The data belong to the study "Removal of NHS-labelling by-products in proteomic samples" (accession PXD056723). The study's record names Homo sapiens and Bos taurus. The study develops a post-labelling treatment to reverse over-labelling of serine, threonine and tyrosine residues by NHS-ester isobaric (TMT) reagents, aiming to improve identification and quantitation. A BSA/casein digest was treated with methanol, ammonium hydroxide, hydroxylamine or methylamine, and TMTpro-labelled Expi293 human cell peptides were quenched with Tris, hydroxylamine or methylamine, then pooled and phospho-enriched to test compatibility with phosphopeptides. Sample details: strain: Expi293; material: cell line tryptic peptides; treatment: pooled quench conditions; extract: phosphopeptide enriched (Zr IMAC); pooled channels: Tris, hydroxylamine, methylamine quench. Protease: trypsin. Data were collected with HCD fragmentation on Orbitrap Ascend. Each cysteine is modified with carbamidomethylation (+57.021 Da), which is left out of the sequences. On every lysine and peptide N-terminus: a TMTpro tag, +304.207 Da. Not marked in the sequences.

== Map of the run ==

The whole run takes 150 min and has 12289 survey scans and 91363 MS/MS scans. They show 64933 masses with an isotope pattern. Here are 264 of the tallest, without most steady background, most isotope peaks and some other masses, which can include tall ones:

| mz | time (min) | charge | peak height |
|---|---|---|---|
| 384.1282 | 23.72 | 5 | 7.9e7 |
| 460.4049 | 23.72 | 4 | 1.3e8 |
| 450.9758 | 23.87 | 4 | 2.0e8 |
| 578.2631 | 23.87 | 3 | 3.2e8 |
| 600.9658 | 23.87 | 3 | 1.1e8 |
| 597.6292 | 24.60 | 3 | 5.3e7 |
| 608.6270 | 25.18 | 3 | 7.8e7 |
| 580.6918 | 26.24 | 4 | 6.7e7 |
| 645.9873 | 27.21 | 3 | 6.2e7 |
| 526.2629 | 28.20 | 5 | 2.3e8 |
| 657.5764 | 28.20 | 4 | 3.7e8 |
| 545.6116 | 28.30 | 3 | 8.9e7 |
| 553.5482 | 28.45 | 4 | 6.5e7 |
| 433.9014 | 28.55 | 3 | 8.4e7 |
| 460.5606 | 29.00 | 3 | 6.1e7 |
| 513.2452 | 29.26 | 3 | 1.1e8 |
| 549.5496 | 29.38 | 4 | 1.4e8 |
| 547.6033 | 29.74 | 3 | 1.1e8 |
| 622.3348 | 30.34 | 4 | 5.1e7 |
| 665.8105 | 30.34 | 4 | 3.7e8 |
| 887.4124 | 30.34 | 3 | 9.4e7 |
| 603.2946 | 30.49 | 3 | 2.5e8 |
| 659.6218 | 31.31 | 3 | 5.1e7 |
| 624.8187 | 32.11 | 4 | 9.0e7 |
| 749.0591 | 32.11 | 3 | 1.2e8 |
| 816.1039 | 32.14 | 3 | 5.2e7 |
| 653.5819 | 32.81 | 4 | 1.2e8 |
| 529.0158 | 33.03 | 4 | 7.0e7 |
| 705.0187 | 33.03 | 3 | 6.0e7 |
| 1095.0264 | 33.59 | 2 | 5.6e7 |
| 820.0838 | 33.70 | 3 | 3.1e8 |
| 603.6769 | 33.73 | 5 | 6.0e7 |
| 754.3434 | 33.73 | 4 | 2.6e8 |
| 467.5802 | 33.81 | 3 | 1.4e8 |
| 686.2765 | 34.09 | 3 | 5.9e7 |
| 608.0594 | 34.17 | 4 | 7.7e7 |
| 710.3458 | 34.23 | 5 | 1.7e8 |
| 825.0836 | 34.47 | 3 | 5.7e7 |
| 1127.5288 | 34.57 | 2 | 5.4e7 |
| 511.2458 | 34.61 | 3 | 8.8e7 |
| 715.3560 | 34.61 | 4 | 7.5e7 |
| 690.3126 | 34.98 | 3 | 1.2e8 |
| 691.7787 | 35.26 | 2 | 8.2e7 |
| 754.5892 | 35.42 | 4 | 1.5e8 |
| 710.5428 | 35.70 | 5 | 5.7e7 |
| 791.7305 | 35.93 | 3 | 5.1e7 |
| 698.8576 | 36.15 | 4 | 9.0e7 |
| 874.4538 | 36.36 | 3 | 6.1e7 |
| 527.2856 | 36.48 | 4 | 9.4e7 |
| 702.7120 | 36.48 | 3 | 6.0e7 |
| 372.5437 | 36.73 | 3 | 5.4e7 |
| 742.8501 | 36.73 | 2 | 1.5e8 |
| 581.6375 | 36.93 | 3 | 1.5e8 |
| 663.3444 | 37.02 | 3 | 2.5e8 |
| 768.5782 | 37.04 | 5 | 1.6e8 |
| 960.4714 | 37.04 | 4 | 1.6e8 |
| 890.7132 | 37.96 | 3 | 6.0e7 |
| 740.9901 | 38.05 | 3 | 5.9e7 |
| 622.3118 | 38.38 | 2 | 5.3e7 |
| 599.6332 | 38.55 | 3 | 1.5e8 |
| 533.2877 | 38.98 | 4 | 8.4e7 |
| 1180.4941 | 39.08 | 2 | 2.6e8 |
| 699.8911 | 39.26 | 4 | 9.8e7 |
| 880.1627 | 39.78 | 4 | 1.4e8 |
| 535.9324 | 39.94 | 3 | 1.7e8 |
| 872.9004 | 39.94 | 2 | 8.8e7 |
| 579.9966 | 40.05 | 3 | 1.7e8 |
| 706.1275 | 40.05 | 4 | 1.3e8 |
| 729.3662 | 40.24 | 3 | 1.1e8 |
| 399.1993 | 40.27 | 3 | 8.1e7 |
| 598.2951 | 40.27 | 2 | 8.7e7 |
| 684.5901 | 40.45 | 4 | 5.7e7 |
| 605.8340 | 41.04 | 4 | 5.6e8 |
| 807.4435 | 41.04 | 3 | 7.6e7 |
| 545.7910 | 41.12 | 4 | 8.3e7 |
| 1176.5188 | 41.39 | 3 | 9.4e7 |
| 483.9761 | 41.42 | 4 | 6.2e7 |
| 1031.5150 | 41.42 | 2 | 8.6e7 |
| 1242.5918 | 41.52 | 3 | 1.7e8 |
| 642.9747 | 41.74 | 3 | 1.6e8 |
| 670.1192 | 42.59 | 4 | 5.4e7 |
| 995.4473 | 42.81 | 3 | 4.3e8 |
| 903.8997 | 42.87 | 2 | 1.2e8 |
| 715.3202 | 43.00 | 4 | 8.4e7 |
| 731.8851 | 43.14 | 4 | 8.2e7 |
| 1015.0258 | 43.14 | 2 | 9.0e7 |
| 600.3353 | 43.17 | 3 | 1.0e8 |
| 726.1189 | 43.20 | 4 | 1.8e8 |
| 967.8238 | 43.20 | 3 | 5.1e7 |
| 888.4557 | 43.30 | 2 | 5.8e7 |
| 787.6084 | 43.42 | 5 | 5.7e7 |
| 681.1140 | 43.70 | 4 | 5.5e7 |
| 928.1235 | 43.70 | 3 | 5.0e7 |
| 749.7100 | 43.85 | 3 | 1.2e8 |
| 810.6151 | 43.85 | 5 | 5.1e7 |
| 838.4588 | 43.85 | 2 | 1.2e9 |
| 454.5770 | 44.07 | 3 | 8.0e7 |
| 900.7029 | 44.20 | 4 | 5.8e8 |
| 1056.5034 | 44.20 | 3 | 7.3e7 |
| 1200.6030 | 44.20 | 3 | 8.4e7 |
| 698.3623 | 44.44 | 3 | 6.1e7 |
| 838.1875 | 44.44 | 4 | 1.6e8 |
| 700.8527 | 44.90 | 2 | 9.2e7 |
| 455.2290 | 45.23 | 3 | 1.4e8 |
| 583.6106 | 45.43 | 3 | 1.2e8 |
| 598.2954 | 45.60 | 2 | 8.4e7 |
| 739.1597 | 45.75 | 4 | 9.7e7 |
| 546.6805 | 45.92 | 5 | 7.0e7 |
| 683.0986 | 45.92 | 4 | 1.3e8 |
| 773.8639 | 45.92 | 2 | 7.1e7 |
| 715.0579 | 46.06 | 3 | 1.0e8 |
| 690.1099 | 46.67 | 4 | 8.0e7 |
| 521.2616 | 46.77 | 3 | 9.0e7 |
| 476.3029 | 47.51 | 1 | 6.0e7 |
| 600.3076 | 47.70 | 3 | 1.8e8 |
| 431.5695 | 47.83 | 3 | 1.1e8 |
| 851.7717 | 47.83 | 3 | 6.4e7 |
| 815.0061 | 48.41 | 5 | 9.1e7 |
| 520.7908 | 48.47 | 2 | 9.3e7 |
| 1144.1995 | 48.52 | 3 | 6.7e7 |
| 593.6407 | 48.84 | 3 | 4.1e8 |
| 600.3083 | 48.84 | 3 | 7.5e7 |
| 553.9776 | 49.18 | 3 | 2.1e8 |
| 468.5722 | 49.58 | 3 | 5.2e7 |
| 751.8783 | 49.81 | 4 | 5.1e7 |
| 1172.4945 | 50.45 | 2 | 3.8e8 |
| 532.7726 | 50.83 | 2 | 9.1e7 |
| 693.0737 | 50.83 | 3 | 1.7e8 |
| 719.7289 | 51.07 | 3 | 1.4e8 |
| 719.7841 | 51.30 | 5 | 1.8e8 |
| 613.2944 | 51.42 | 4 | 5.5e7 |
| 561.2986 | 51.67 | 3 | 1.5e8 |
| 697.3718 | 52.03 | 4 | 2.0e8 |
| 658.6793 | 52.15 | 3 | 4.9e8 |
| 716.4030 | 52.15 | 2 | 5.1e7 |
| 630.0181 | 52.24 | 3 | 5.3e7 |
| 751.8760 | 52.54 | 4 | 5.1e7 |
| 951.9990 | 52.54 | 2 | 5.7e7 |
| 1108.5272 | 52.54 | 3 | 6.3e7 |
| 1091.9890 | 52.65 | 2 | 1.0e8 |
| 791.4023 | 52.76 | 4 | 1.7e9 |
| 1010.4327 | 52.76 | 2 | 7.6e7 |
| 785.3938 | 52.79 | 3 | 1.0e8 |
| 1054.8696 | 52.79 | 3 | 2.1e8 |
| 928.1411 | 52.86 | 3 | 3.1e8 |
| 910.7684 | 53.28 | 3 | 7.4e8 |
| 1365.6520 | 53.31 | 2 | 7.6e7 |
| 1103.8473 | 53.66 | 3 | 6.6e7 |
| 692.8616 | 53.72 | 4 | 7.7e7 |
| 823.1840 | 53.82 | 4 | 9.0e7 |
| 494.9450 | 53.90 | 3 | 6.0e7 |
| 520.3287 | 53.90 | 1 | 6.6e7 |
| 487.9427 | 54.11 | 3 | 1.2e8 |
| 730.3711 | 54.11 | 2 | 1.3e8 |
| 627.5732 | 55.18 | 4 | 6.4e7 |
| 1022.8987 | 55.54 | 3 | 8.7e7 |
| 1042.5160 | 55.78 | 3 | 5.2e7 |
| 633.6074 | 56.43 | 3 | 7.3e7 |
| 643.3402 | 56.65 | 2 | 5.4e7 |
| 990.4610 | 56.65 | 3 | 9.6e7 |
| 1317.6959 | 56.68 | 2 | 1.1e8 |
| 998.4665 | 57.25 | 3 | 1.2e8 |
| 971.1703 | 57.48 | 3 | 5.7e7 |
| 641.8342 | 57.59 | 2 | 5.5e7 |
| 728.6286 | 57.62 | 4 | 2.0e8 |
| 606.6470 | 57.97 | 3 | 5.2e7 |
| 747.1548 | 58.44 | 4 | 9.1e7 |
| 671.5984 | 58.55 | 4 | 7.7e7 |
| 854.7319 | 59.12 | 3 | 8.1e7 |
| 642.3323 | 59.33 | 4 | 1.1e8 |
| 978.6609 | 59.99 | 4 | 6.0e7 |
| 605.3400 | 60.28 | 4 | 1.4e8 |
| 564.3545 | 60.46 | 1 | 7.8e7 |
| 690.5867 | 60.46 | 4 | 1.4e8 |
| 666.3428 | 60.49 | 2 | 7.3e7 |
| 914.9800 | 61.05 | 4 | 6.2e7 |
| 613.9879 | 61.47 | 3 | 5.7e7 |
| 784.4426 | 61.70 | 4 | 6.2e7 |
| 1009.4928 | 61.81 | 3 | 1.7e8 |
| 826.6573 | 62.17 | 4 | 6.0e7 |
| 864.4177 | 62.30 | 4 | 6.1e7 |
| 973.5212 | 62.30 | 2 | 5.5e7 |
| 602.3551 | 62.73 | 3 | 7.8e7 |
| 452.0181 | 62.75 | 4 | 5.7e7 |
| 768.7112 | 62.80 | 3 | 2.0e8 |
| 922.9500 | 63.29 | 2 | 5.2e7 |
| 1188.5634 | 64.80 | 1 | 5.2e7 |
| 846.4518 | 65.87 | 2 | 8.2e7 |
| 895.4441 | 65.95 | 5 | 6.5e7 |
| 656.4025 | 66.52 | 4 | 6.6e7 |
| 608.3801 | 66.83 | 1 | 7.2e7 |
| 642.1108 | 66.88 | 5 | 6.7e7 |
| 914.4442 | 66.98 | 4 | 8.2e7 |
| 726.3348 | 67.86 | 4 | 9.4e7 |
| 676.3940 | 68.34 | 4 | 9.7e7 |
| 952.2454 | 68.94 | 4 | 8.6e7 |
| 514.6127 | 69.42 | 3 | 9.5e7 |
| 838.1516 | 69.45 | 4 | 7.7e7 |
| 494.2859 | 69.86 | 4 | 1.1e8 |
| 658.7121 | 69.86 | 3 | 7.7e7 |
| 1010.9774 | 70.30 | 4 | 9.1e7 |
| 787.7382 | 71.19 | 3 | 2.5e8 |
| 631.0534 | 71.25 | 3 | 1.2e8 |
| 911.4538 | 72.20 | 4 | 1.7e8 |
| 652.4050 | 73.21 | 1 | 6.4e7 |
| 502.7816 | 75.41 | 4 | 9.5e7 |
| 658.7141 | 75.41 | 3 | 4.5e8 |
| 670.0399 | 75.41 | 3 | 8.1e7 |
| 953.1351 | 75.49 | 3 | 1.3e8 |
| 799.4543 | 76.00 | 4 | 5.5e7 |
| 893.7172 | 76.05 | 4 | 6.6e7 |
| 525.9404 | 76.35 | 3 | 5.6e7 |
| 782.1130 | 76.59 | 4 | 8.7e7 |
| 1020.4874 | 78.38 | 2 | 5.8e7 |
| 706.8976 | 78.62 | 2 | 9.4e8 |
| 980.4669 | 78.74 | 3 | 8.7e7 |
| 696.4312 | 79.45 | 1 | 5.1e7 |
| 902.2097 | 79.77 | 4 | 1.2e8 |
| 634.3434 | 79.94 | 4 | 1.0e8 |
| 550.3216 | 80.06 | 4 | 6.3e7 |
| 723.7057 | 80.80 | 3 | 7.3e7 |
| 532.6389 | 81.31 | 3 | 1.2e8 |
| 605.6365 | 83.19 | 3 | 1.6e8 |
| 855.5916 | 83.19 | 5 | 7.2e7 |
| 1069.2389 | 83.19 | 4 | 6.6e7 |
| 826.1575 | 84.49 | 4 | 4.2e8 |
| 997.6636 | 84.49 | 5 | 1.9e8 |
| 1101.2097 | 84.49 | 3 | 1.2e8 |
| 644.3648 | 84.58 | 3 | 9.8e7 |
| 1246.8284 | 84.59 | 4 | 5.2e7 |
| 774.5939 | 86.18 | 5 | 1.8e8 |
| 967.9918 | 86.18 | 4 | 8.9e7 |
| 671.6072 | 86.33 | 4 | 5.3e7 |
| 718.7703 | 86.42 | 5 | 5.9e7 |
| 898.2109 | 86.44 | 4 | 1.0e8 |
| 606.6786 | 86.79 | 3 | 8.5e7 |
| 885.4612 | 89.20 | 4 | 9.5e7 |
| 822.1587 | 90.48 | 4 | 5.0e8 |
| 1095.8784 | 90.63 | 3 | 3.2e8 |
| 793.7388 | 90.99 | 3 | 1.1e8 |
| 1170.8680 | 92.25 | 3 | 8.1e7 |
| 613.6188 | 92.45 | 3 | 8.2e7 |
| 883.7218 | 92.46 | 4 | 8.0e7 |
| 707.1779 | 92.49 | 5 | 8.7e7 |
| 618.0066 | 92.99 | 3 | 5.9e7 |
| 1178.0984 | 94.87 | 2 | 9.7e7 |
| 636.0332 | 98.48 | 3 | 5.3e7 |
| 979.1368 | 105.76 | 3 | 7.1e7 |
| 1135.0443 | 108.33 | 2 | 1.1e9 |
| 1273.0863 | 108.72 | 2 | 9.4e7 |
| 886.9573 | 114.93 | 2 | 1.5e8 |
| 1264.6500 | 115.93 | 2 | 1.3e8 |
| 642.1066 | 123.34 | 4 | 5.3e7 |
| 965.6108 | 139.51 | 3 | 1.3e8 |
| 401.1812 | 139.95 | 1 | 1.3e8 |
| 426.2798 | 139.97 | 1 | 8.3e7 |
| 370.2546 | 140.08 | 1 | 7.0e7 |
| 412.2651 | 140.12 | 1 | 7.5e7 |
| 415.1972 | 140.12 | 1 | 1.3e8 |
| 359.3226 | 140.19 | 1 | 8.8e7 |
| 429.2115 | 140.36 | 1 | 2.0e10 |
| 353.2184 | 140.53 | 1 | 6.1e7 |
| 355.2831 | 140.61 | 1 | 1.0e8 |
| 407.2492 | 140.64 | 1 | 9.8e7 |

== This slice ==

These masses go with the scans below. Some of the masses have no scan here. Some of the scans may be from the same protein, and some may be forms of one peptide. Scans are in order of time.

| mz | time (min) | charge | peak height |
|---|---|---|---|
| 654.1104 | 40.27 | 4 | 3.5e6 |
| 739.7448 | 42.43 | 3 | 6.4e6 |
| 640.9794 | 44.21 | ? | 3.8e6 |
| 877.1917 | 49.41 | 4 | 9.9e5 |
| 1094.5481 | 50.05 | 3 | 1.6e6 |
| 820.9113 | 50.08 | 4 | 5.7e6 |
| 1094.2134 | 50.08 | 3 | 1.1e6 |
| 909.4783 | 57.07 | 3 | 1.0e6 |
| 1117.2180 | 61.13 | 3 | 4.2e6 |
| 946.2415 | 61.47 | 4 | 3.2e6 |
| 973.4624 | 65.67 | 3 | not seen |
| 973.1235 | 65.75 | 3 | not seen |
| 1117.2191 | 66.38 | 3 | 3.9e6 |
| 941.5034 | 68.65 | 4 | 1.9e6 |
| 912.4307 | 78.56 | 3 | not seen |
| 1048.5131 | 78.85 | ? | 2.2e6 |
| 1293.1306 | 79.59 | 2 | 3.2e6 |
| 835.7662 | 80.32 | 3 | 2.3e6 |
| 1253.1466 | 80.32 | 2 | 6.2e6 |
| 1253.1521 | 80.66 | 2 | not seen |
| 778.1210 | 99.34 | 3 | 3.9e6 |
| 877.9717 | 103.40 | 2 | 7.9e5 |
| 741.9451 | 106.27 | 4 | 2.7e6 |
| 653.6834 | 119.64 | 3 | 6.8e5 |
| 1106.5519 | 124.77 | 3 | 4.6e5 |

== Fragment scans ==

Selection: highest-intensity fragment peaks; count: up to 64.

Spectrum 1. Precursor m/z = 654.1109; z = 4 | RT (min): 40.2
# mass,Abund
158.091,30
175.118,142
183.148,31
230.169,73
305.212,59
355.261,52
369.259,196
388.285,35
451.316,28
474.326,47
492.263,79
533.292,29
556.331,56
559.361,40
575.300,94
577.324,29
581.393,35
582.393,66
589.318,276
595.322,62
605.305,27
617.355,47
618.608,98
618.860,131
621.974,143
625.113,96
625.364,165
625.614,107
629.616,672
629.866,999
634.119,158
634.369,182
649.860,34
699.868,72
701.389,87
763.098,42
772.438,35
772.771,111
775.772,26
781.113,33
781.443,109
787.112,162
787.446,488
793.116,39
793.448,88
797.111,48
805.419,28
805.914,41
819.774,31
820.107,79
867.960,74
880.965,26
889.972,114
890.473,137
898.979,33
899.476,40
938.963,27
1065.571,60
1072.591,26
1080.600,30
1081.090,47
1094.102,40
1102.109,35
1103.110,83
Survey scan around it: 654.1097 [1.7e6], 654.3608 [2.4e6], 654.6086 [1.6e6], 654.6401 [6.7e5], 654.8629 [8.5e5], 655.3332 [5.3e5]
Interpreted peaks:
y1-NH3	158.091
y1	175.118
cleaved tag	305.212
b1^2	369.259
b3^2	474.326
y9-NH3^2	533.292
b5-H3PO4^2	559.361
y10^2	577.324
parent-H3PO4^4	629.616
parent-H3PO4^4 iso1	629.866
parent-NH3^4	649.860
y13^2	699.868
y6	701.389
y17-H3PO4^2	889.972
y17-H3PO4^2 iso1	890.473
y17^2	938.963
y9-NH3	1065.571
Leading candidate: KPLTS(+79.97)SSAAPQRPISTQR (65%); or KPLT(+79.97)SSSAAPQRPISTQR (20%); or something else (15%)
The doubt is over which residue is modified.
Source protein: Microtubule-associated protein RP/EB family member 1 (MAPRE1, Q15691)

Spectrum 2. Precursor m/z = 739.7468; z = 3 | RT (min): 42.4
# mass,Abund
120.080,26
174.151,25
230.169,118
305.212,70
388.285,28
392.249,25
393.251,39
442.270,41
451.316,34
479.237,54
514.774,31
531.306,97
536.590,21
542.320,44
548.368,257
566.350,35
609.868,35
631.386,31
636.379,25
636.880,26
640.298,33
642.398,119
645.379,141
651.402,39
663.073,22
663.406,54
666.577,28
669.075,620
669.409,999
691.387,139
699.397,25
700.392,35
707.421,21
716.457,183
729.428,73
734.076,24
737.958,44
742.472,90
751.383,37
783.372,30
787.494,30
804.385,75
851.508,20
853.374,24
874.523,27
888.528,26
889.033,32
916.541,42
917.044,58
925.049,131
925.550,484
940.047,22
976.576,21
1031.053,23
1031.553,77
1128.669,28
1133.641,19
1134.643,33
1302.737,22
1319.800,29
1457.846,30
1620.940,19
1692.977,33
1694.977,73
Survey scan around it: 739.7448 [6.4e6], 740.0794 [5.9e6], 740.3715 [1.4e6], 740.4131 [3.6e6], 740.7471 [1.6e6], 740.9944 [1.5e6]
Interpreted peaks:
cleaved tag	305.212
y1	451.316
y2	548.368
y4	716.457
y5	787.494
Leading candidate: MPEPAKS(+79.97)APAPK picked at isotope +1 (60%); or something else (40%)
Source protein: Histone H2B type 1-J (H2BC11, P06899) (or a close relative), if the peptide is right

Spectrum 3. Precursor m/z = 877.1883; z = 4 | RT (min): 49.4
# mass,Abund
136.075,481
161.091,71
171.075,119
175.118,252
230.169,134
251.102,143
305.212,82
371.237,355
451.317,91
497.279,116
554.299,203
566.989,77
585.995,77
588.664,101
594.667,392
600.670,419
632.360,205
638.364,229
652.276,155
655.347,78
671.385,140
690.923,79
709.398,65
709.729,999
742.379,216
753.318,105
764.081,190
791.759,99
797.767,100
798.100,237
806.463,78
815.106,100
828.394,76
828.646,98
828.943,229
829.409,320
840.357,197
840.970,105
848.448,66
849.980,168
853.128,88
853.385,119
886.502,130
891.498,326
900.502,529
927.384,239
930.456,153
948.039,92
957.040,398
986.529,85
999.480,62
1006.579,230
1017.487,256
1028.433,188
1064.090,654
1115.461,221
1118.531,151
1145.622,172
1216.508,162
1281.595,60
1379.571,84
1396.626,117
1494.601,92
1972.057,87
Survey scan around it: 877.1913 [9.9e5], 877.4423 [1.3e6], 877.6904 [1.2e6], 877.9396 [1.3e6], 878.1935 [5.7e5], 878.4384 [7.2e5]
Interpreted peaks:
immonium Y	136.075
y1	175.118
cleaved tag	305.212
y3	371.237
y5-H3PO4	497.279
y6-H3PO4	554.299
b11^3	566.989
b12^3	600.670
b13^3	638.364
y6	652.276
y7-H3PO4	655.347
b14^3	671.385
b7^2	690.923
b15^3	709.729
y8-H3PO4	742.379
y7	753.318
b16^3	764.081
b17^3	797.767
b17^3 iso1	798.100
b10^2	806.463
y9-H3PO4	829.409
y8	840.357
b11-H2O^2	840.970
b11^2	849.980
b12-H2O^2	891.498
b12^2	900.502
y9	927.384
y10-H3PO4	930.456
b13-H2O^2	948.039
b13^2	957.040
b14^2	1006.579
y11-H3PO4	1017.487
y10	1028.433
b15^2	1064.090
y11	1115.461
y12-H3PO4	1118.531
b16^2	1145.622
y12	1216.508
y13-H3PO4	1281.595
y13	1379.571
y14-H3PO4	1396.626
y14	1494.601
Leading candidate: RKVTGTEGSSSTLVDYTSTSSTGGS(+79.97)PVR (99%)
Source protein: E3 ubiquitin-protein ligase RBBP6 (RBBP6, Q7Z6E9)

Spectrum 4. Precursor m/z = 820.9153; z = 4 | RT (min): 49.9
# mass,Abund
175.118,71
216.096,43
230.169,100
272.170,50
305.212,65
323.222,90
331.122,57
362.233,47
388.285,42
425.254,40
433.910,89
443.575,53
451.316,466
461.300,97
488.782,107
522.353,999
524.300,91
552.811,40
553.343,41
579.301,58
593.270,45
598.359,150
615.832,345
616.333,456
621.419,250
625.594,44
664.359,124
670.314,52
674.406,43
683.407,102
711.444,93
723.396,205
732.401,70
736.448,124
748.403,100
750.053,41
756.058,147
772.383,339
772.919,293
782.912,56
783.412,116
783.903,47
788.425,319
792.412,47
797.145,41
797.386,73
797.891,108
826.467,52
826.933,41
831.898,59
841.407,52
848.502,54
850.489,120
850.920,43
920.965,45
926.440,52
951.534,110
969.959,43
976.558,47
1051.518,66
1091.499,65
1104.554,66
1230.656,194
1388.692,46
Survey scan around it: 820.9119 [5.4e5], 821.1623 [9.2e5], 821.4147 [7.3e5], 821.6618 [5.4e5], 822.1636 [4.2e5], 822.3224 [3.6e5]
Interpreted peaks:
int TN	216.096
cleaved tag	305.212
int TND	331.122
b1	362.233
y1	451.316
b2	461.300
b6^2	488.782
y2	522.353
b7^2	524.300
b8^2	552.811
b3	598.359
b10-H3PO4^2	615.832
b10-H3PO4^2 iso1	616.333
y3	621.419
b11-H3PO4^2	664.359
b4	711.444
y4	736.448
b13-H3PO4^2	748.403
b13^2	797.386
b13^2 iso1	797.891
b14-H2O^2	831.898
b5	848.502
y5	850.489
b16-NH3^2	926.440
y6	951.534
b6	976.558
b10-H3PO4	1230.656
Leading candidate: GVHIHQAGGS(+79.97)PPASSTSSSSLTNDVAK (99%)
Source protein: Regulatory-associated protein of mTOR (RPTOR, Q8N122)

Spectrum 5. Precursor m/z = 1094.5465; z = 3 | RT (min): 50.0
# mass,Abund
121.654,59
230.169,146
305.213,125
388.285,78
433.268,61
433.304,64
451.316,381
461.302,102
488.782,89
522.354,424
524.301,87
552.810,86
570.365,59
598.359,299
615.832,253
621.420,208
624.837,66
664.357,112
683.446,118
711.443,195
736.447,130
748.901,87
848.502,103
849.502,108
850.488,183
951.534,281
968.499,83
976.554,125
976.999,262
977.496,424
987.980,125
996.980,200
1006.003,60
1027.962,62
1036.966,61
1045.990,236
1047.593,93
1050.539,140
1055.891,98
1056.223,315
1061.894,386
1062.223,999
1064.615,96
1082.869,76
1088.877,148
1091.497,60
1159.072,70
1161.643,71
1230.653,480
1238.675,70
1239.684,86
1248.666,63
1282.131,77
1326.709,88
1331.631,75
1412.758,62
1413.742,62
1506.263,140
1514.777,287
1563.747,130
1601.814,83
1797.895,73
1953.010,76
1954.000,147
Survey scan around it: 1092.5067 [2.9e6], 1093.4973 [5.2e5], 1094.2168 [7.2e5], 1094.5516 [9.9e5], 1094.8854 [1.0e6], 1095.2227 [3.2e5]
Interpreted peaks:
cleaved tag	305.213
a2	433.304
y1	451.316
b2	461.302
b6^2	488.782
y2	522.354
b7^2	524.301
b8^2	552.810
a3	570.365
b3	598.359
b10-H3PO4^2	615.832
y3	621.420
b11-H3PO4^2	664.357
a4	683.446
b4	711.443
y4	736.447
b5	848.502
b5 iso1	849.502
y5	850.488
y6	951.534
b6	976.554
y17^2	976.999
y17^2 iso1	977.496
b7	1047.593
y7	1064.615
b9	1161.643
b10-H3PO4	1230.653
y9	1238.675
y9 iso1	1239.684
y17	1953.010
y17 iso1	1954.000
Leading candidate: GVHIHQAGGS(+79.97)PPASSTSSSSLTNDVAK picked at isotope +1 (95%)
Source protein: Regulatory-associated protein of mTOR (RPTOR, Q8N122)

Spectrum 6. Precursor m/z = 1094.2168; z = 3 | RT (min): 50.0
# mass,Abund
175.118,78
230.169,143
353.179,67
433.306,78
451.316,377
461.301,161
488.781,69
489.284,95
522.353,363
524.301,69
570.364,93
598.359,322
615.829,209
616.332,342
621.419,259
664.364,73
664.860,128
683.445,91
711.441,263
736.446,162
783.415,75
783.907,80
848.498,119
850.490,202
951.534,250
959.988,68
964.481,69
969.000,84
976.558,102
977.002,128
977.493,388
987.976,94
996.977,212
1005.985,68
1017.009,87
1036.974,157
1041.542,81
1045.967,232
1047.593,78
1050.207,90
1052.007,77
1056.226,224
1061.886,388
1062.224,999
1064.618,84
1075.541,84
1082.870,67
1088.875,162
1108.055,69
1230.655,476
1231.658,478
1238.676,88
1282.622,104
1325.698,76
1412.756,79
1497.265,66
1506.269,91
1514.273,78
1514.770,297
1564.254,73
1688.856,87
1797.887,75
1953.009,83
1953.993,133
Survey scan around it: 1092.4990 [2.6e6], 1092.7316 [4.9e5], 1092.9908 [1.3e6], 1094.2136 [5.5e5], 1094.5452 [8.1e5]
Same neutral mass as scan 4, in a different charge state and at about the same time. Shared peaks include that scan's b6^2, b7^2, y1, y2, y3, y4, y5 and y6.
Interpreted peaks:
int PPAS	353.179
a2	433.306
y1	451.316
b2	461.301
b6^2	488.781
y2	522.353
b7^2	524.301
a3	570.364
b3	598.359
b10-H3PO4^2	615.829
y3	621.419
b11-H3PO4^2	664.364
a4	683.445
b4	711.441
y4	736.446
b5	848.498
y5	850.490
y6	951.534
b6	976.558
y17^2	977.002
b7	1047.593
y7	1064.618
b10-H3PO4	1230.655
b10-H3PO4 iso1	1231.658
y9	1238.676
y11	1412.756
y17	1953.009
Leading candidate: GVHIHQAGGS(+79.97)PPASSTSSSSLTNDVAK (99%)
Source protein: Regulatory-associated protein of mTOR (RPTOR, Q8N122)

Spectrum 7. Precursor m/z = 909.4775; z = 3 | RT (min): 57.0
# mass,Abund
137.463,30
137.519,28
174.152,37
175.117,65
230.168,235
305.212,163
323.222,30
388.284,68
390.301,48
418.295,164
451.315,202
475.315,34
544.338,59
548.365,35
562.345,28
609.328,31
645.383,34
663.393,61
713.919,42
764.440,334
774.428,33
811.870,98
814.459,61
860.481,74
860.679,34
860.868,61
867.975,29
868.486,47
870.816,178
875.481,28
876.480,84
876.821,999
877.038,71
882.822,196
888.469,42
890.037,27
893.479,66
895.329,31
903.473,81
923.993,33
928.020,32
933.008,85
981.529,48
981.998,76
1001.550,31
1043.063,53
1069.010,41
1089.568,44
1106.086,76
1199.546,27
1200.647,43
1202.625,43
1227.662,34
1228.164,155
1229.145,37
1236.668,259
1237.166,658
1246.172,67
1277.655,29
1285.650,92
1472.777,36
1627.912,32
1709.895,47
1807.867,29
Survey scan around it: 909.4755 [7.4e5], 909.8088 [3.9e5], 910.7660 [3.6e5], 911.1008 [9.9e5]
Interpreted peaks:
cleaved tag	305.212
a1	390.301
b1	418.295
y1	451.315
b2	475.315
b3-H3PO4	544.338
y2-H2O	562.345
b4-H3PO4	645.383
y6^2	663.393
y7^2	713.919
y4	764.440
b5-H3PO4	774.428
y9^2	814.459
b11-H3PO4^2	868.486
y5-H2O	875.481
parent-H3PO4^3	876.821
b6-H3PO4	888.469
y5	893.479
parent-H2O^3	903.473
y11^2	928.020
b12-H3PO4^2	933.008
b13-H3PO4^2	981.529
b12^2	981.998
b7-H3PO4	1001.550
y13^2	1043.063
b15-H3PO4^2	1089.568
y15-H3PO4^2	1106.086
b9-H3PO4	1202.625
y9	1627.912
Leading candidate: IGS(+79.97)TENISNTKEPSEK (95%)
Source protein: E3 ubiquitin-protein ligase RBBP6 (RBBP6, Q7Z6E9)

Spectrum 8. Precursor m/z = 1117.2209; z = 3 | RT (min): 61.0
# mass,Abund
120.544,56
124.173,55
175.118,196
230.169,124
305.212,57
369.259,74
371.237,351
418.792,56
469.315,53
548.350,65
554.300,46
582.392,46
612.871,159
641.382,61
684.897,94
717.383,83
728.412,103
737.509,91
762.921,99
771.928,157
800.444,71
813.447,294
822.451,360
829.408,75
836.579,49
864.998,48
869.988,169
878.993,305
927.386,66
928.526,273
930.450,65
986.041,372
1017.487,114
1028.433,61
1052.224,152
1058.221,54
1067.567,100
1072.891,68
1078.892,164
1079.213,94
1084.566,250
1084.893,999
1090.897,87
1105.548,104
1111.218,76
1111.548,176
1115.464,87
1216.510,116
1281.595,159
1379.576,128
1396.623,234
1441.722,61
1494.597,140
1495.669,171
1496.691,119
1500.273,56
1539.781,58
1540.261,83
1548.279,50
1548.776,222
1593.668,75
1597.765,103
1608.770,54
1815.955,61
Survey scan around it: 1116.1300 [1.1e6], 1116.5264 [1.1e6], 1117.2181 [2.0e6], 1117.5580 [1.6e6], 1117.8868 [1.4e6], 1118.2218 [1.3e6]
Relative to scan 3, the neutral mass is about 156.08 Da lighter. Recurring here: scan 3's y1, y3, y9, y10, y11, y12, y13 and y14. Moved by the same mass, divided by the ion's charge: scan 3's b7^2 to 612.871 (b6^2 here), b10^2 to 728.412 (b9^2 here), b11^2 to 771.928 (b10^2 here), b12^2 to 822.451 (b11^2 here), b13^2 to 878.993 (b12^2 here).
Interpreted peaks:
y1	175.118
cleaved tag	305.212
b1^2	369.259
y3	371.237
b2^2	418.792
b3^2	469.315
b5^2	548.350
y6-H3PO4	554.300
b6^2	612.871
b7^2	641.382
b8^2	684.897
b9^2	728.412
b1	737.509
b10-H2O^2	762.921
b10^2	771.928
b11-H2O^2	813.447
b11^2	822.451
y9-H3PO4	829.408
b2	836.579
b12-H2O^2	869.988
b12^2	878.993
y9	927.386
b13^2	928.526
y10-H3PO4	930.450
b14^2	986.041
y11-H3PO4	1017.487
y10	1028.433
b15^2	1067.567
parent-H3PO4^3	1084.566
parent-H2O^3	1111.218
parent-NH3^3	1111.548
y11	1115.464
y12	1216.510
y13-H3PO4	1281.595
y13	1379.576
y14-H3PO4	1396.623
y14	1494.597
y15	1593.668
y16-H3PO4	1608.770
Leading candidate: KVTGTEGSSSTLVDYTSTSSTGGS(+79.97)PVR (95%)
Source protein: E3 ubiquitin-protein ligase RBBP6 (RBBP6, Q7Z6E9)

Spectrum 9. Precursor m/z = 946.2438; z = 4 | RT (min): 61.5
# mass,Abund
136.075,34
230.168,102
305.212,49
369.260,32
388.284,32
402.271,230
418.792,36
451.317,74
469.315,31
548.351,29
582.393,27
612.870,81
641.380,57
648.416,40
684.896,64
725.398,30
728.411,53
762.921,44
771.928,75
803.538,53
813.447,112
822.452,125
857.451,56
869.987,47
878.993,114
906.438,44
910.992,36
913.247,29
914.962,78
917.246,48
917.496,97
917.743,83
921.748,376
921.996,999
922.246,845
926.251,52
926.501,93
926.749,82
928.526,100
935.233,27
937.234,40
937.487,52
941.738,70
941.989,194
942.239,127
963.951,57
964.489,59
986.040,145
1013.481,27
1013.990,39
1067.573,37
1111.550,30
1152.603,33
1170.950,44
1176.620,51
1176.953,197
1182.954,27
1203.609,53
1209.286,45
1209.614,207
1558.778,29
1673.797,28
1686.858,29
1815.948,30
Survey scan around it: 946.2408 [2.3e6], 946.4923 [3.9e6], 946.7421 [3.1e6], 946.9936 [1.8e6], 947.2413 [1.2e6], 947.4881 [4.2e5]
Interpreted peaks:
immonium Y	136.075
cleaved tag	305.212
b1^2	369.260
y4^2	402.271
b2^2	418.792
y1	451.317
b3^2	469.315
b5^2	548.351
b6^2	612.870
b7^2	641.380
b8^2	684.896
y12-H3PO4^2	725.398
b9^2	728.411
b10-H2O^2	762.921
b10^2	771.928
y4	803.538
b11-H2O^2	813.447
b11^2	822.452
y14-H3PO4^2	857.451
b12-H2O^2	869.987
b12^2	878.993
y14^2	906.438
y15-H3PO4^2	914.962
parent-H3PO4^4	921.748
parent-H3PO4^4 iso1	921.996
parent-H3PO4^4 iso2	922.246
b13^2	928.526
parent-H2O^4	941.738
parent-NH3^4	941.989
parent-NH3^4 iso1	942.239
y15^2	963.951
y16-H3PO4^2	964.489
b14^2	986.040
y16^2	1013.481
y16^2 iso1	1013.990
b15^2	1067.573
y18-H2O^2	1111.550
b17-H2O^2	1152.603
b18-NH3^2	1203.609
Leading candidate: KVTGTEGSSSTLVDYTSTSSTGGS(+79.97)PVRK (35%); or KVTGTEGSSSTLVDYTS(+79.97)TSSTGGSPVRK (35%); or KVTGTEGSSSTLVDYTSTS(+79.97)STGGSPVRK (10%); or KVTGTEGSSSTLVDYTSTSS(+79.97)TGGSPVRK (10%); or something else (10%)
The doubt is over which residue is modified.
Source protein: E3 ubiquitin-protein ligase RBBP6 (RBBP6, Q7Z6E9)

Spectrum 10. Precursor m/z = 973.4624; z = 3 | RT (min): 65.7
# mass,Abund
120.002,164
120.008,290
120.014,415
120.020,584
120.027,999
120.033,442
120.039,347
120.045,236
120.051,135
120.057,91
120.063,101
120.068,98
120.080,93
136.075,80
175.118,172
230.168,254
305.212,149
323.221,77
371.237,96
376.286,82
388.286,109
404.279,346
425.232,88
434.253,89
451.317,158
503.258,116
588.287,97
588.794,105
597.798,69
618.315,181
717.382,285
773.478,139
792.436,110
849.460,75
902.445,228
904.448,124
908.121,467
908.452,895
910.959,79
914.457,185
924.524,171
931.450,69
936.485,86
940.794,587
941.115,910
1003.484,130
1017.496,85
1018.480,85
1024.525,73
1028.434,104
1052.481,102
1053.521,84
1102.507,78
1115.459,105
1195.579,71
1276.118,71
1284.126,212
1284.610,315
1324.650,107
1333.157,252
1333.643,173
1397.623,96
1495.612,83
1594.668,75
Interpreted peaks:
immonium Y	136.075
y1	175.118
cleaved tag	305.212
y3	371.237
a1	376.286
b1	404.279
b5	792.436
b6	849.460
b7	936.485
y11-H3PO4	1017.496
y10	1028.434
y11	1115.459
Leading candidate: VTGTEGSSSTLVDYTSTSSTGGS(+79.97)PVR picked at isotope +1 (25%); or VTGTEGSSSTLVDYTSTSS(+79.97)TGGSPVR picked at isotope +1 (15%); or VTGTEGSSSTLVDYTSTS(+79.97)STGGSPVR picked at isotope +1 (10%); or VTGTEGSS(+79.97)STLVDYTSTSSTGGSPVR picked at isotope +1 (10%); or something else (40%)
The doubt is over which residue is modified.
Source protein: E3 ubiquitin-protein ligase RBBP6 (RBBP6, Q7Z6E9), if the peptide is right

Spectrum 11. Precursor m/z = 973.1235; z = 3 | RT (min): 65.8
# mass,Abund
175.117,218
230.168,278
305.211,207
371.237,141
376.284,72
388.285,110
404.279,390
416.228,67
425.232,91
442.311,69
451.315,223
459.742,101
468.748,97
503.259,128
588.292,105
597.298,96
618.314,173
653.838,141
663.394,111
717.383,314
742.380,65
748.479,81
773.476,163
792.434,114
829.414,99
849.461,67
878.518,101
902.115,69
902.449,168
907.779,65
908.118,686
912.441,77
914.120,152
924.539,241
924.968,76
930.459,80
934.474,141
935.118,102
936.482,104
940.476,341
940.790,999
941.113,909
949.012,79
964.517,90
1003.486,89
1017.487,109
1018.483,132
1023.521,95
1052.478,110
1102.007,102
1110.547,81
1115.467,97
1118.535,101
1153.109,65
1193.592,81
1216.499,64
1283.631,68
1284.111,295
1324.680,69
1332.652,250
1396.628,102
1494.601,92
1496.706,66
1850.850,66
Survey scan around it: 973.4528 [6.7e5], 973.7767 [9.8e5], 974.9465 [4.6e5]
Compared with scan 8, the neutral mass is about 432.29 Da lighter. The peaks in common include scan 8's y1, y3, y11, y12 and y14. Shifted by that mass: scan 8's b2 to 404.279 (b1 here).
Interpreted peaks:
y1	175.117
cleaved tag	305.211
y3	371.237
a1	376.284
b1	404.279
b4	663.394
y8-H3PO4	742.380
b5	792.434
y9-H3PO4	829.414
b6	849.461
y10-H3PO4	930.459
b7	936.482
y11-H3PO4	1017.487
y11-H3PO4 iso1	1018.483
b8	1023.521
b9	1110.547
y11	1115.467
y12-H3PO4	1118.535
b10-H2O	1193.592
y12	1216.499
b11	1324.680
y14-H3PO4	1396.628
y14	1494.601
Leading candidate: VTGTEGSSSTLVDYTSTSSTGGS(+79.97)PVR (65%); or VTGTEGSSSTLVDYTSTSS(+79.97)TGGSPVR (25%); or VTGTEGSSSTLVDYTSTSST(+79.97)GGSPVR (5%)
The doubt is over which residue is modified.
Source protein: E3 ubiquitin-protein ligase RBBP6 (RBBP6, Q7Z6E9)

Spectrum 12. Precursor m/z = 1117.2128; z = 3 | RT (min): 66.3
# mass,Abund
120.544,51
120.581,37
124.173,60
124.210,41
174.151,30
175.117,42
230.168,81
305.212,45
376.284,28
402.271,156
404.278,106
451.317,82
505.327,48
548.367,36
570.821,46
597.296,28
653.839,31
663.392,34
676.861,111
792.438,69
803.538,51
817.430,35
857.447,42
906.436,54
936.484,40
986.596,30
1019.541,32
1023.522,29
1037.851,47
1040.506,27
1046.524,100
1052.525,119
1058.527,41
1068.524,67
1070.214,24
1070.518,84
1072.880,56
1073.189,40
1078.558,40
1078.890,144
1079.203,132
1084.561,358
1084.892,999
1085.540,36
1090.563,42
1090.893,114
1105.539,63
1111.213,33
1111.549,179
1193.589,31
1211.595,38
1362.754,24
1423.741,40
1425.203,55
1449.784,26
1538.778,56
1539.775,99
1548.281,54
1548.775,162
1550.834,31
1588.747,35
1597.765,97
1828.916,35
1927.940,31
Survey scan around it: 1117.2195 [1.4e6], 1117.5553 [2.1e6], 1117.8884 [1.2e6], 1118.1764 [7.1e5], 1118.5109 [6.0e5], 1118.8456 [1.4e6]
Interpreted peaks:
cleaved tag	305.212
a1	376.284
y4^2	402.271
b1	404.278
y1	451.317
b2	505.327
b4	663.392
b5	792.438
y4	803.538
y14-H3PO4^2	857.447
y14^2	906.436
b7	936.484
y7-H3PO4	986.596
b8	1023.522
parent-H3PO4^3	1084.561
parent-H3PO4^3 iso1	1084.892
parent-H2O^3	1111.213
parent-NH3^3	1111.549
b10-H2O	1193.589
b10	1211.595
y11-H3PO4	1362.754
b12	1423.741
y12-H3PO4	1449.784
b13	1538.778
b13 iso1	1539.775
y13-H3PO4	1550.834
y15-H3PO4	1828.916
Leading candidate: VTGTEGSSSTLVDYTSTSSTGGS(+79.97)PVRK (90%)
Source protein: E3 ubiquitin-protein ligase RBBP6 (RBBP6, Q7Z6E9)

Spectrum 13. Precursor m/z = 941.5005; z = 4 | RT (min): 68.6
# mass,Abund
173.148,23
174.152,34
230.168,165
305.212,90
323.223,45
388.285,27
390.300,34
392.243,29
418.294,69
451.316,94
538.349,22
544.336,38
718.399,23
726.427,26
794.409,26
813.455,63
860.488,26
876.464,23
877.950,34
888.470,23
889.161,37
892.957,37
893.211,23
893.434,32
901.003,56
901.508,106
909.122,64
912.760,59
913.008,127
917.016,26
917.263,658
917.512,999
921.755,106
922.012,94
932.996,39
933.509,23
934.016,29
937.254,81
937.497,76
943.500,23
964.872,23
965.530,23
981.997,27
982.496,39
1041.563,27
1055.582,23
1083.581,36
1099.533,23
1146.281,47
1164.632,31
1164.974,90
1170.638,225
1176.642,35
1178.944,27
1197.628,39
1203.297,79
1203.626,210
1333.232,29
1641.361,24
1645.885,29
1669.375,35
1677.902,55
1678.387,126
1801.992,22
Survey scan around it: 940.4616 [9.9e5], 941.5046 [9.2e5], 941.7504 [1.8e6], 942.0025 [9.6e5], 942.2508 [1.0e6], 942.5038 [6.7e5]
Relative to scan 7, this peptide measures about 1036.56 Da heavier. The peaks in common include scan 7's b1, b12^2 and y1.
Interpreted peaks:
cleaved tag	305.212
a1	390.300
b1	418.294
y1	451.316
y2	538.349
b3-H3PO4	544.336
y4	726.427
y5	813.455
b6-H3PO4	888.470
y11^2	901.003
y11^2 iso1	901.508
parent-H3PO4^4	917.016
parent-NH3^4	937.254
parent-NH3^4 iso1	937.497
y12^2	965.530
b12^2	981.997
b12^2 iso1	982.496
y7	1055.582
b7	1099.533
Leading candidate: IGS(+79.97)TENISNTKEPSEKLESTSSK (75%); or IGST(+79.97)ENISNTKEPSEKLESTSSK (10%)
The doubt is over which residue is modified.
Source protein: E3 ubiquitin-protein ligase RBBP6 (RBBP6, Q7Z6E9)

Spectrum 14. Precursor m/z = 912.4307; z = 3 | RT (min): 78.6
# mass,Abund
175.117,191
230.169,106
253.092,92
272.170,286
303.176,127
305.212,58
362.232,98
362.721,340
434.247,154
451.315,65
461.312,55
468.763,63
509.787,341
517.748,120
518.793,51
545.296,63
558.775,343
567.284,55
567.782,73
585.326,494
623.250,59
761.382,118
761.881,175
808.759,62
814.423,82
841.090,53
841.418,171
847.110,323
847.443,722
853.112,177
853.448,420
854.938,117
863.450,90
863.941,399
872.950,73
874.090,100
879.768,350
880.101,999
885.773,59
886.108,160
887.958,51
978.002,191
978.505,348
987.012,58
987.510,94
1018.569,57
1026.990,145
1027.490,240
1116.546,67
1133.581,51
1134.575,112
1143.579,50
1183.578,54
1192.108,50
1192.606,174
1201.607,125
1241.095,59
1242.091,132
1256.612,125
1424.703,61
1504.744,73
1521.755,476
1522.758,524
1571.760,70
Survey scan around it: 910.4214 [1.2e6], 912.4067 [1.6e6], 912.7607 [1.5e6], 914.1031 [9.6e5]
Interpreted peaks:
y1	175.117
cleaved tag	305.212
b1	362.232
y4	545.296
b8-H3PO4^2	558.775
b4-H3PO4	585.326
y14^2	761.382
y14^2 iso1	761.881
parent-H3PO4^3	879.768
parent-H3PO4^3 iso1	880.101
y18-H3PO4^2	978.002
y18-H3PO4^2 iso1	978.505
y18^2	1026.990
y18^2 iso1	1027.490
b8-H3PO4	1116.546
y11	1256.612
y13	1424.703
y14	1521.755
y14 iso1	1522.758
Leading candidate: GPGS(+79.97)PPRT(+79.97)PPAPGPPSFEEQLR (90%)
Source protein: Ankyrin repeat domain-containing protein 13D (ANKRD13D, Q6ZTN6)

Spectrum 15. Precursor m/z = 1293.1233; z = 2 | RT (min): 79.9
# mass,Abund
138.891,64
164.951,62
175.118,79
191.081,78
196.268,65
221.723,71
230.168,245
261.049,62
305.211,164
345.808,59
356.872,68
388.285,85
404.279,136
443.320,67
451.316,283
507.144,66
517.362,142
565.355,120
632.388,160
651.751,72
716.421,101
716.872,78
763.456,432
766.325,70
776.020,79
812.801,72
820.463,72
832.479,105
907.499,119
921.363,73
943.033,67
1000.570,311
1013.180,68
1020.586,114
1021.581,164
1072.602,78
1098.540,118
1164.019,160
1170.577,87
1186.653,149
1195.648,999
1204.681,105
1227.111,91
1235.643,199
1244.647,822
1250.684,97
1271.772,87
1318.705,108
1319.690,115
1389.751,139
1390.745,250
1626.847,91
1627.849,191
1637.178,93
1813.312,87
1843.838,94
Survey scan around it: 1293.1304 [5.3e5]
Interpreted peaks:
cleaved tag	305.211
b1	404.279
y1	451.316
b2	517.362
y2	565.355
b3	632.388
y4	763.456
b5	820.463
y5-H3PO4	832.479
b6	907.499
y7-H3PO4	1000.570
b7	1020.586
y7	1098.540
b10-H3PO4	1318.705
b11-H3PO4	1389.751
Leading candidate: VLDTSSLTQS(+79.97)APAS(+79.97)PTNK (75%); or VLDTSSLT(+79.97)QSAPAS(+79.97)PTNK (25%)
The doubt is over which residue is modified.
Source protein: Regulatory-associated protein of mTOR (RPTOR, Q8N122)

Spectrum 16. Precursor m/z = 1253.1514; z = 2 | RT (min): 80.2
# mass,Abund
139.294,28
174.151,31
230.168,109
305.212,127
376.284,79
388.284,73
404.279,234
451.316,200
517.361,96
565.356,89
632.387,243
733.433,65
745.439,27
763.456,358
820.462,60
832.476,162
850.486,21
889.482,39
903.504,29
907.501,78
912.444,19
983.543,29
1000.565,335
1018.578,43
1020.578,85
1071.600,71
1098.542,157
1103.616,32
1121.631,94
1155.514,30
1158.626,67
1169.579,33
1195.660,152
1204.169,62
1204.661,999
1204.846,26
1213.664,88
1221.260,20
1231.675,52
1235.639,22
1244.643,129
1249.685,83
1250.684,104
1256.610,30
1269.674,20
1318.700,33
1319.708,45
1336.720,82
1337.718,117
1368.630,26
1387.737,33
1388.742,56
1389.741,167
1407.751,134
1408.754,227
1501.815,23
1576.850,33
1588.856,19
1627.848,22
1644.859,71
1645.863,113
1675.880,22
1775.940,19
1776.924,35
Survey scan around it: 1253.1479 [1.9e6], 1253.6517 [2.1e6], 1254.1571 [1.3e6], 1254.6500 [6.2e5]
Interpreted peaks:
cleaved tag	305.212
a1	376.284
b1	404.279
y1	451.316
b2	517.361
y2	565.356
b3	632.387
b4	733.433
y4-H2O	745.439
y4	763.456
b5	820.462
y5-H3PO4	832.476
b6-H2O	889.482
y6-H3PO4	903.504
b6	907.501
y5-H2O	912.444
y7-H3PO4	1000.565
b7	1020.578
y8-H3PO4	1071.600
y7	1098.542
b8-H2O	1103.616
b8	1121.631
y9-H3PO4	1158.626
y8	1169.579
parent-H3PO4^2	1204.169
b9-H2O	1231.675
parent-NH3^2	1244.643
b9	1249.685
b9 iso1	1250.684
y9	1256.610
b10-H2O	1318.700
b10-H2O iso1	1319.708
b10	1336.720
b10 iso1	1337.718
y11-H3PO4	1387.737
b11-H2O	1389.741
b11	1407.751
b11 iso1	1408.754
b14-H3PO4	1644.859
b14-H3PO4 iso1	1645.863
y15-H3PO4	1775.940
Leading candidate: VLDTSSLTQSAPAS(+79.97)PTNK (99%)
Source protein: Regulatory-associated protein of mTOR (RPTOR, Q8N122)

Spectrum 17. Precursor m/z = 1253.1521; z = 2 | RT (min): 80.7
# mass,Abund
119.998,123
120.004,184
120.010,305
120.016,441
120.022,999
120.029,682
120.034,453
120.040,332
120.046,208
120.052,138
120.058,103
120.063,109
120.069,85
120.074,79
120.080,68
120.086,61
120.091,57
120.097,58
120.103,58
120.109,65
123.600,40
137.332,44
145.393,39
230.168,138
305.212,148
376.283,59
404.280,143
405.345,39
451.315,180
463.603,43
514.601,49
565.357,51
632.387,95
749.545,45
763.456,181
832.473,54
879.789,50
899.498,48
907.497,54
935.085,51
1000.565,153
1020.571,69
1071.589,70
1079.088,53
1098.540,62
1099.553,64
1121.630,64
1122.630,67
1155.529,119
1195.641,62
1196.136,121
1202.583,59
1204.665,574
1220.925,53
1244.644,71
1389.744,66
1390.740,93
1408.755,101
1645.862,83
The same precursor as scan 16 and at about the same time. Shared peaks include scan 16's b3, b6, b7, b8, y1, y2, y4 and y7.
Interpreted peaks:
cleaved tag	305.212
a1	376.283
b1	404.280
y1	451.315
y2	565.357
b3	632.387
y4	763.456
y5-H3PO4	832.473
b6	907.497
y7-H3PO4	1000.565
b7	1020.571
y7	1098.540
y7 iso1	1099.553
b8	1121.630
b8 iso1	1122.630
b11-H2O	1389.744
b11-H2O iso1	1390.740
Leading candidate: VLDTSSLTQSAPAS(+79.97)PTNK (99%)
Source protein: Regulatory-associated protein of mTOR (RPTOR, Q8N122)

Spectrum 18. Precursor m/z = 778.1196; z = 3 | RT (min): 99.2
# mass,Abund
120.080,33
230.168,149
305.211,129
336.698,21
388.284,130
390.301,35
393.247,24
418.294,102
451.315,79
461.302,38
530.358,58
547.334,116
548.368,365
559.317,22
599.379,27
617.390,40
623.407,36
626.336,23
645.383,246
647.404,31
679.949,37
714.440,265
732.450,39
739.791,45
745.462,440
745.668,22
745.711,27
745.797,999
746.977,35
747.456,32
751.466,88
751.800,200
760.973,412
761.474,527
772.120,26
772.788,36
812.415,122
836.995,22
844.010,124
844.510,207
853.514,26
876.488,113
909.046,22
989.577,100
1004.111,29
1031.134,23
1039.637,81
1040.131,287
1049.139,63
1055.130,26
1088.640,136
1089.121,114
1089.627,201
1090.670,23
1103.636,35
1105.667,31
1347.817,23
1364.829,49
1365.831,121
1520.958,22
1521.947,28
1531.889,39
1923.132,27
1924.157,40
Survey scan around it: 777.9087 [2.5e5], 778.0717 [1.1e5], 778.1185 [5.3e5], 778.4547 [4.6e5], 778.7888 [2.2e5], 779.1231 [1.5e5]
Interpreted peaks:
cleaved tag	305.211
a1	390.301
b1	418.294
y1	451.315
y2-H2O	530.358
b2	547.334
y2	548.368
y3-H3PO4	617.390
y6-H3PO4^2	623.407
y7-H3PO4^2	679.949
y4-H3PO4	714.440
parent-H3PO4^3	745.462
parent-H3PO4^3 iso1	745.797
b4	747.456
b8^2	760.973
b8^2 iso1	761.474
parent-H2O^3	772.120
y4	812.415
b10-H3PO4^2	844.010
b10-H3PO4^2 iso1	844.510
b5	876.488
y11-H3PO4^2	909.046
b6	989.577
b7	1088.640
Leading candidate: LEVTEIVKPS(+79.97)PK (99%)
Source protein: E3 ubiquitin-protein ligase RBBP6 (RBBP6, Q7Z6E9)

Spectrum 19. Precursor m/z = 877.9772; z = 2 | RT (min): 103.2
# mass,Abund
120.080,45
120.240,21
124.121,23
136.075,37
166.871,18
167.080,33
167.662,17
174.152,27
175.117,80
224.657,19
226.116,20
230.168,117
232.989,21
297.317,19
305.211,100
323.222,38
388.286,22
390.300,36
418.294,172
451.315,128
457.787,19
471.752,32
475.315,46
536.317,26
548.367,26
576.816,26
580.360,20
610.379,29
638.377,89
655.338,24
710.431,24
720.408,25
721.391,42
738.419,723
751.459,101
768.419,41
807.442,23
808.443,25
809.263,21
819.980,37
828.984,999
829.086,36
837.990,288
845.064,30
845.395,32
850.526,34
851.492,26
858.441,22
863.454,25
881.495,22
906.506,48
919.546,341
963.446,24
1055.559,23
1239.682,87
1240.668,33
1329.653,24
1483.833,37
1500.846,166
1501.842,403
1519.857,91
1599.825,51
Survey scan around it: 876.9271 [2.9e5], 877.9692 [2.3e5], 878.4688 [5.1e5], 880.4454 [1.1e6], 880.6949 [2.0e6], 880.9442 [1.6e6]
Interpreted peaks:
immonium Y	136.075
y1	175.117
int PQ	226.116
cleaved tag	305.211
a1	390.300
b1	418.294
b2	475.315
a3	610.379
b3	638.377
y6-NH3	721.391
y6	738.419
b4	751.459
y7-H3PO4	807.442
parent-H3PO4^2	828.984
b5	850.526
y8-H3PO4	906.506
b6-H3PO4	919.546
y11-H3PO4	1239.682
Leading candidate: LGYLVS(+79.97)PPQQIR (99%)
Source protein: E3 ubiquitin-protein ligase RBBP6 (RBBP6, Q7Z6E9)

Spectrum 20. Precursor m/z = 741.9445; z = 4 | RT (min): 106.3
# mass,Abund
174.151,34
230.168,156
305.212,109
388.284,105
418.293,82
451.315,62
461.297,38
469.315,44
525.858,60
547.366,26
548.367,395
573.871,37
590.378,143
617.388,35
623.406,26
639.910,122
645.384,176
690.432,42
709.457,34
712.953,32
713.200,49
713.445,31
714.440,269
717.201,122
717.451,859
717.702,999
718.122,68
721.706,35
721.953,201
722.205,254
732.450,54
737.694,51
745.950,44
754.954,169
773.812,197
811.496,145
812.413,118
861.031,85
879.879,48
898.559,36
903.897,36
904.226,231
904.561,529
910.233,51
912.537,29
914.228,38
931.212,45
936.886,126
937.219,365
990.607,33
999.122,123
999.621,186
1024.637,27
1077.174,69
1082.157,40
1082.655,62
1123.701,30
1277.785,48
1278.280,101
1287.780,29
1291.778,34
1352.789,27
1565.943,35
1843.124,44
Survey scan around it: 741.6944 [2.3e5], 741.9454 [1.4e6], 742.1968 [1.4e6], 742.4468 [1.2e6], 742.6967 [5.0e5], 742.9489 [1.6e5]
Relative to scan 18, this peptide measures about 632.41 Da heavier. The peaks in common include that scan's b1, y1, y2 and y4. Shifted by that mass, divided by the ion's charge: scan 18's b8^2 to 1077.174 (b11^2 here).
Interpreted peaks:
cleaved tag	305.212
b1	418.293
y1	451.315
b3^2	469.315
b4^2	525.858
y2	548.367
y5-H3PO4^2	573.871
b5^2	590.378
y3-H3PO4	617.388
y6-H3PO4^2	623.406
b6^2	639.910
b7^2	690.432
y4-H3PO4	714.440
parent-H3PO4^4	717.451
parent-H3PO4^4 iso1	717.702
parent-NH3^4	737.694
b8-H2O^2	745.950
b8^2	754.954
b9^2	811.496
y4	812.413
b10^2	861.031
b11^2	1077.174
Leading candidate: ISKLEVTEIVKPS(+79.97)PK (99%)
Source protein: E3 ubiquitin-protein ligase RBBP6 (RBBP6, Q7Z6E9)

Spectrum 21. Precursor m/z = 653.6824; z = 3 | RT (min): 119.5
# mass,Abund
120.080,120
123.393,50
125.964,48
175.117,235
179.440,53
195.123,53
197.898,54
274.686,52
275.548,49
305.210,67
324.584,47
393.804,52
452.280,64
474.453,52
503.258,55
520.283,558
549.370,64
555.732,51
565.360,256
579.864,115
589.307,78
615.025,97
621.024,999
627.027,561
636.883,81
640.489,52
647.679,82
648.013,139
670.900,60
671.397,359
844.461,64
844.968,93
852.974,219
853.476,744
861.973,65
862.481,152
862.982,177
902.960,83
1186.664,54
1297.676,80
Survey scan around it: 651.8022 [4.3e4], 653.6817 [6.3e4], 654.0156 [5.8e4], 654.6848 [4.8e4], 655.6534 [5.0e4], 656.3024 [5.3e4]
Interpreted peaks:
immonium F	120.080
y1	175.117
cleaved tag	305.210
b1	452.280
y4-NH3	503.258
y4	520.283
b2	565.360
b7^2	579.864
y5-H3PO4	589.307
parent-H3PO4^3	621.024
b8^2	636.883
parent-H2O^3	647.679
parent-NH3^3	648.013
b9-H3PO4^2	671.397
Leading candidate: FLPLNIRNS(+79.97)PFTR (50%); or FLPLNLRNS(+79.97)PFTR (50%)
The I/L forms fit the peaks equally well.
Source protein: E3 ubiquitin-protein ligase RBBP6 (RBBP6, Q7Z6E9)

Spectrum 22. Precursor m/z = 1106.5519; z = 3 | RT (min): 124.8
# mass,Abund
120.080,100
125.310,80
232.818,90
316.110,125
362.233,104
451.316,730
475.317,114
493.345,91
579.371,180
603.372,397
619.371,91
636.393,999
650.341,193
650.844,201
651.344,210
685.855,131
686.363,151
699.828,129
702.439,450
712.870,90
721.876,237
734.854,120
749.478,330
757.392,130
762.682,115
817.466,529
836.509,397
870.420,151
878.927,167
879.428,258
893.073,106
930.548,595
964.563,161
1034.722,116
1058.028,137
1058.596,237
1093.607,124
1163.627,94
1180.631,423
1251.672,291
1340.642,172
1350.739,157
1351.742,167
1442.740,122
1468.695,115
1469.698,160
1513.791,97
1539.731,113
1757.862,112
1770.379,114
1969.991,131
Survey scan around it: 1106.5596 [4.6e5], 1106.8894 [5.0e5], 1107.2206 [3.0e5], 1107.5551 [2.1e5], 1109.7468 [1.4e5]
Interpreted peaks:
int AED	316.110
b1	362.233
y1	451.316
b2	475.317
y2	579.371
b3	603.372
y3-NH3	619.371
y3	636.393
b4	702.439
y4	749.478
b5	817.466
y5	836.509
b6	930.548
y6	964.563
b7	1058.596
y7	1093.607
y8	1180.631
y9	1251.672
b9	1340.642
y10	1350.739
y10 iso1	1351.742
b11	1468.695
y25-H2O^2	1469.698
b12	1539.731
Leading candidate: GLQVDLQS(+79.97)DGAAAEDIVASEQSLGQK (99%)
Source protein: DNA replication licensing factor MCM4 (MCM4, P33991)

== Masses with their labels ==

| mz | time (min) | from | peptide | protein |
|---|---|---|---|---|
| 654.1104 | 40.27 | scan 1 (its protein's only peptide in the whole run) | KPLTS(+79.97)SSAAPQRPISTQR (site uncertain) | MAPRE1 (rests on one peptide) |
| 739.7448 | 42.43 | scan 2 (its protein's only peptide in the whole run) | MPEPAKS(+79.97)APAPK picked at isotope +1 (uncertain) | H2BC11 (or a close relative), if the peptide is right (rests on one peptide) |
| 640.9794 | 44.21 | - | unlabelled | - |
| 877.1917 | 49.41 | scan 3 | RKVTGTEGSSSTLVDYTSTSSTGGS(+79.97)PVR | RBBP6 |
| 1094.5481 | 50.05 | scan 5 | GVHIHQAGGS(+79.97)PPASSTSSSSLTNDVAK picked at isotope +1 | RPTOR |
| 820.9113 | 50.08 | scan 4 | GVHIHQAGGS(+79.97)PPASSTSSSSLTNDVAK | RPTOR |
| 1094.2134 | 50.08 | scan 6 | GVHIHQAGGS(+79.97)PPASSTSSSSLTNDVAK | RPTOR |
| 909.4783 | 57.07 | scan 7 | IGS(+79.97)TENISNTKEPSEK | RBBP6 |
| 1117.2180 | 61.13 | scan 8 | KVTGTEGSSSTLVDYTSTSSTGGS(+79.97)PVR | RBBP6 |
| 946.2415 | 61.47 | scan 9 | KVTGTEGSSSTLVDYTSTSSTGGS(+79.97)PVRK (site uncertain) | RBBP6 |
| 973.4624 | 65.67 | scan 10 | VTGTEGSSSTLVDYTSTSSTGGS(+79.97)PVR picked at isotope +1 (only a guess) | RBBP6, if the peptide is right |
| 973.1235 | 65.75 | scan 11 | VTGTEGSSSTLVDYTSTSSTGGS(+79.97)PVR (site uncertain) | RBBP6 |
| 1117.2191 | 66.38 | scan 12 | VTGTEGSSSTLVDYTSTSSTGGS(+79.97)PVRK | RBBP6 |
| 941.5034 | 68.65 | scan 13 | IGS(+79.97)TENISNTKEPSEKLESTSSK (site uncertain) | RBBP6 |
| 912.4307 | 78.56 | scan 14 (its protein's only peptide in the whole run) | GPGS(+79.97)PPRT(+79.97)PPAPGPPSFEEQLR | ANKRD13D (rests on one peptide) |
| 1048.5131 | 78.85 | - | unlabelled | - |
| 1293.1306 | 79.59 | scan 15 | VLDTSSLTQS(+79.97)APAS(+79.97)PTNK (site uncertain) | RPTOR |
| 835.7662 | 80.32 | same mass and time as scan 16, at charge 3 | VLDTSSLTQSAPAS(+79.97)PTNK | RPTOR |
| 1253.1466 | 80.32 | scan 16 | VLDTSSLTQSAPAS(+79.97)PTNK | RPTOR |
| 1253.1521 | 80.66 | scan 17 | VLDTSSLTQSAPAS(+79.97)PTNK | RPTOR |
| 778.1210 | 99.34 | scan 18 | LEVTEIVKPS(+79.97)PK | RBBP6 |
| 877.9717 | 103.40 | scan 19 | LGYLVS(+79.97)PPQQIR | RBBP6 |
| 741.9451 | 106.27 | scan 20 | ISKLEVTEIVKPS(+79.97)PK | RBBP6 |
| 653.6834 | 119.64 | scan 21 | FLPLNIRNS(+79.97)PFTR (I or L uncertain) | RBBP6 |
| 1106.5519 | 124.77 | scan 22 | GLQVDLQS(+79.97)DGAAAEDIVASEQSLGQK | MCM4 |

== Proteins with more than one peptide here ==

- Scans 3, 7, 8, 9, 11, 12, 13, 18, 19, 20 and 21: 11 peptides of E3 ubiquitin-protein ligase RBBP6 (RBBP6, Q7Z6E9). These scans cover residues 511-522, 865-877, 1167-1181, 1219-1241 and 1253-1281 of its 1792 residues. Scan 10 may belong here too.
- Scans 4, 5, 6, 15, 16 and 17: 2 peptides of Regulatory-associated protein of mTOR (RPTOR, Q8N122). These scans cover residues 850-894 of its 1335 residues.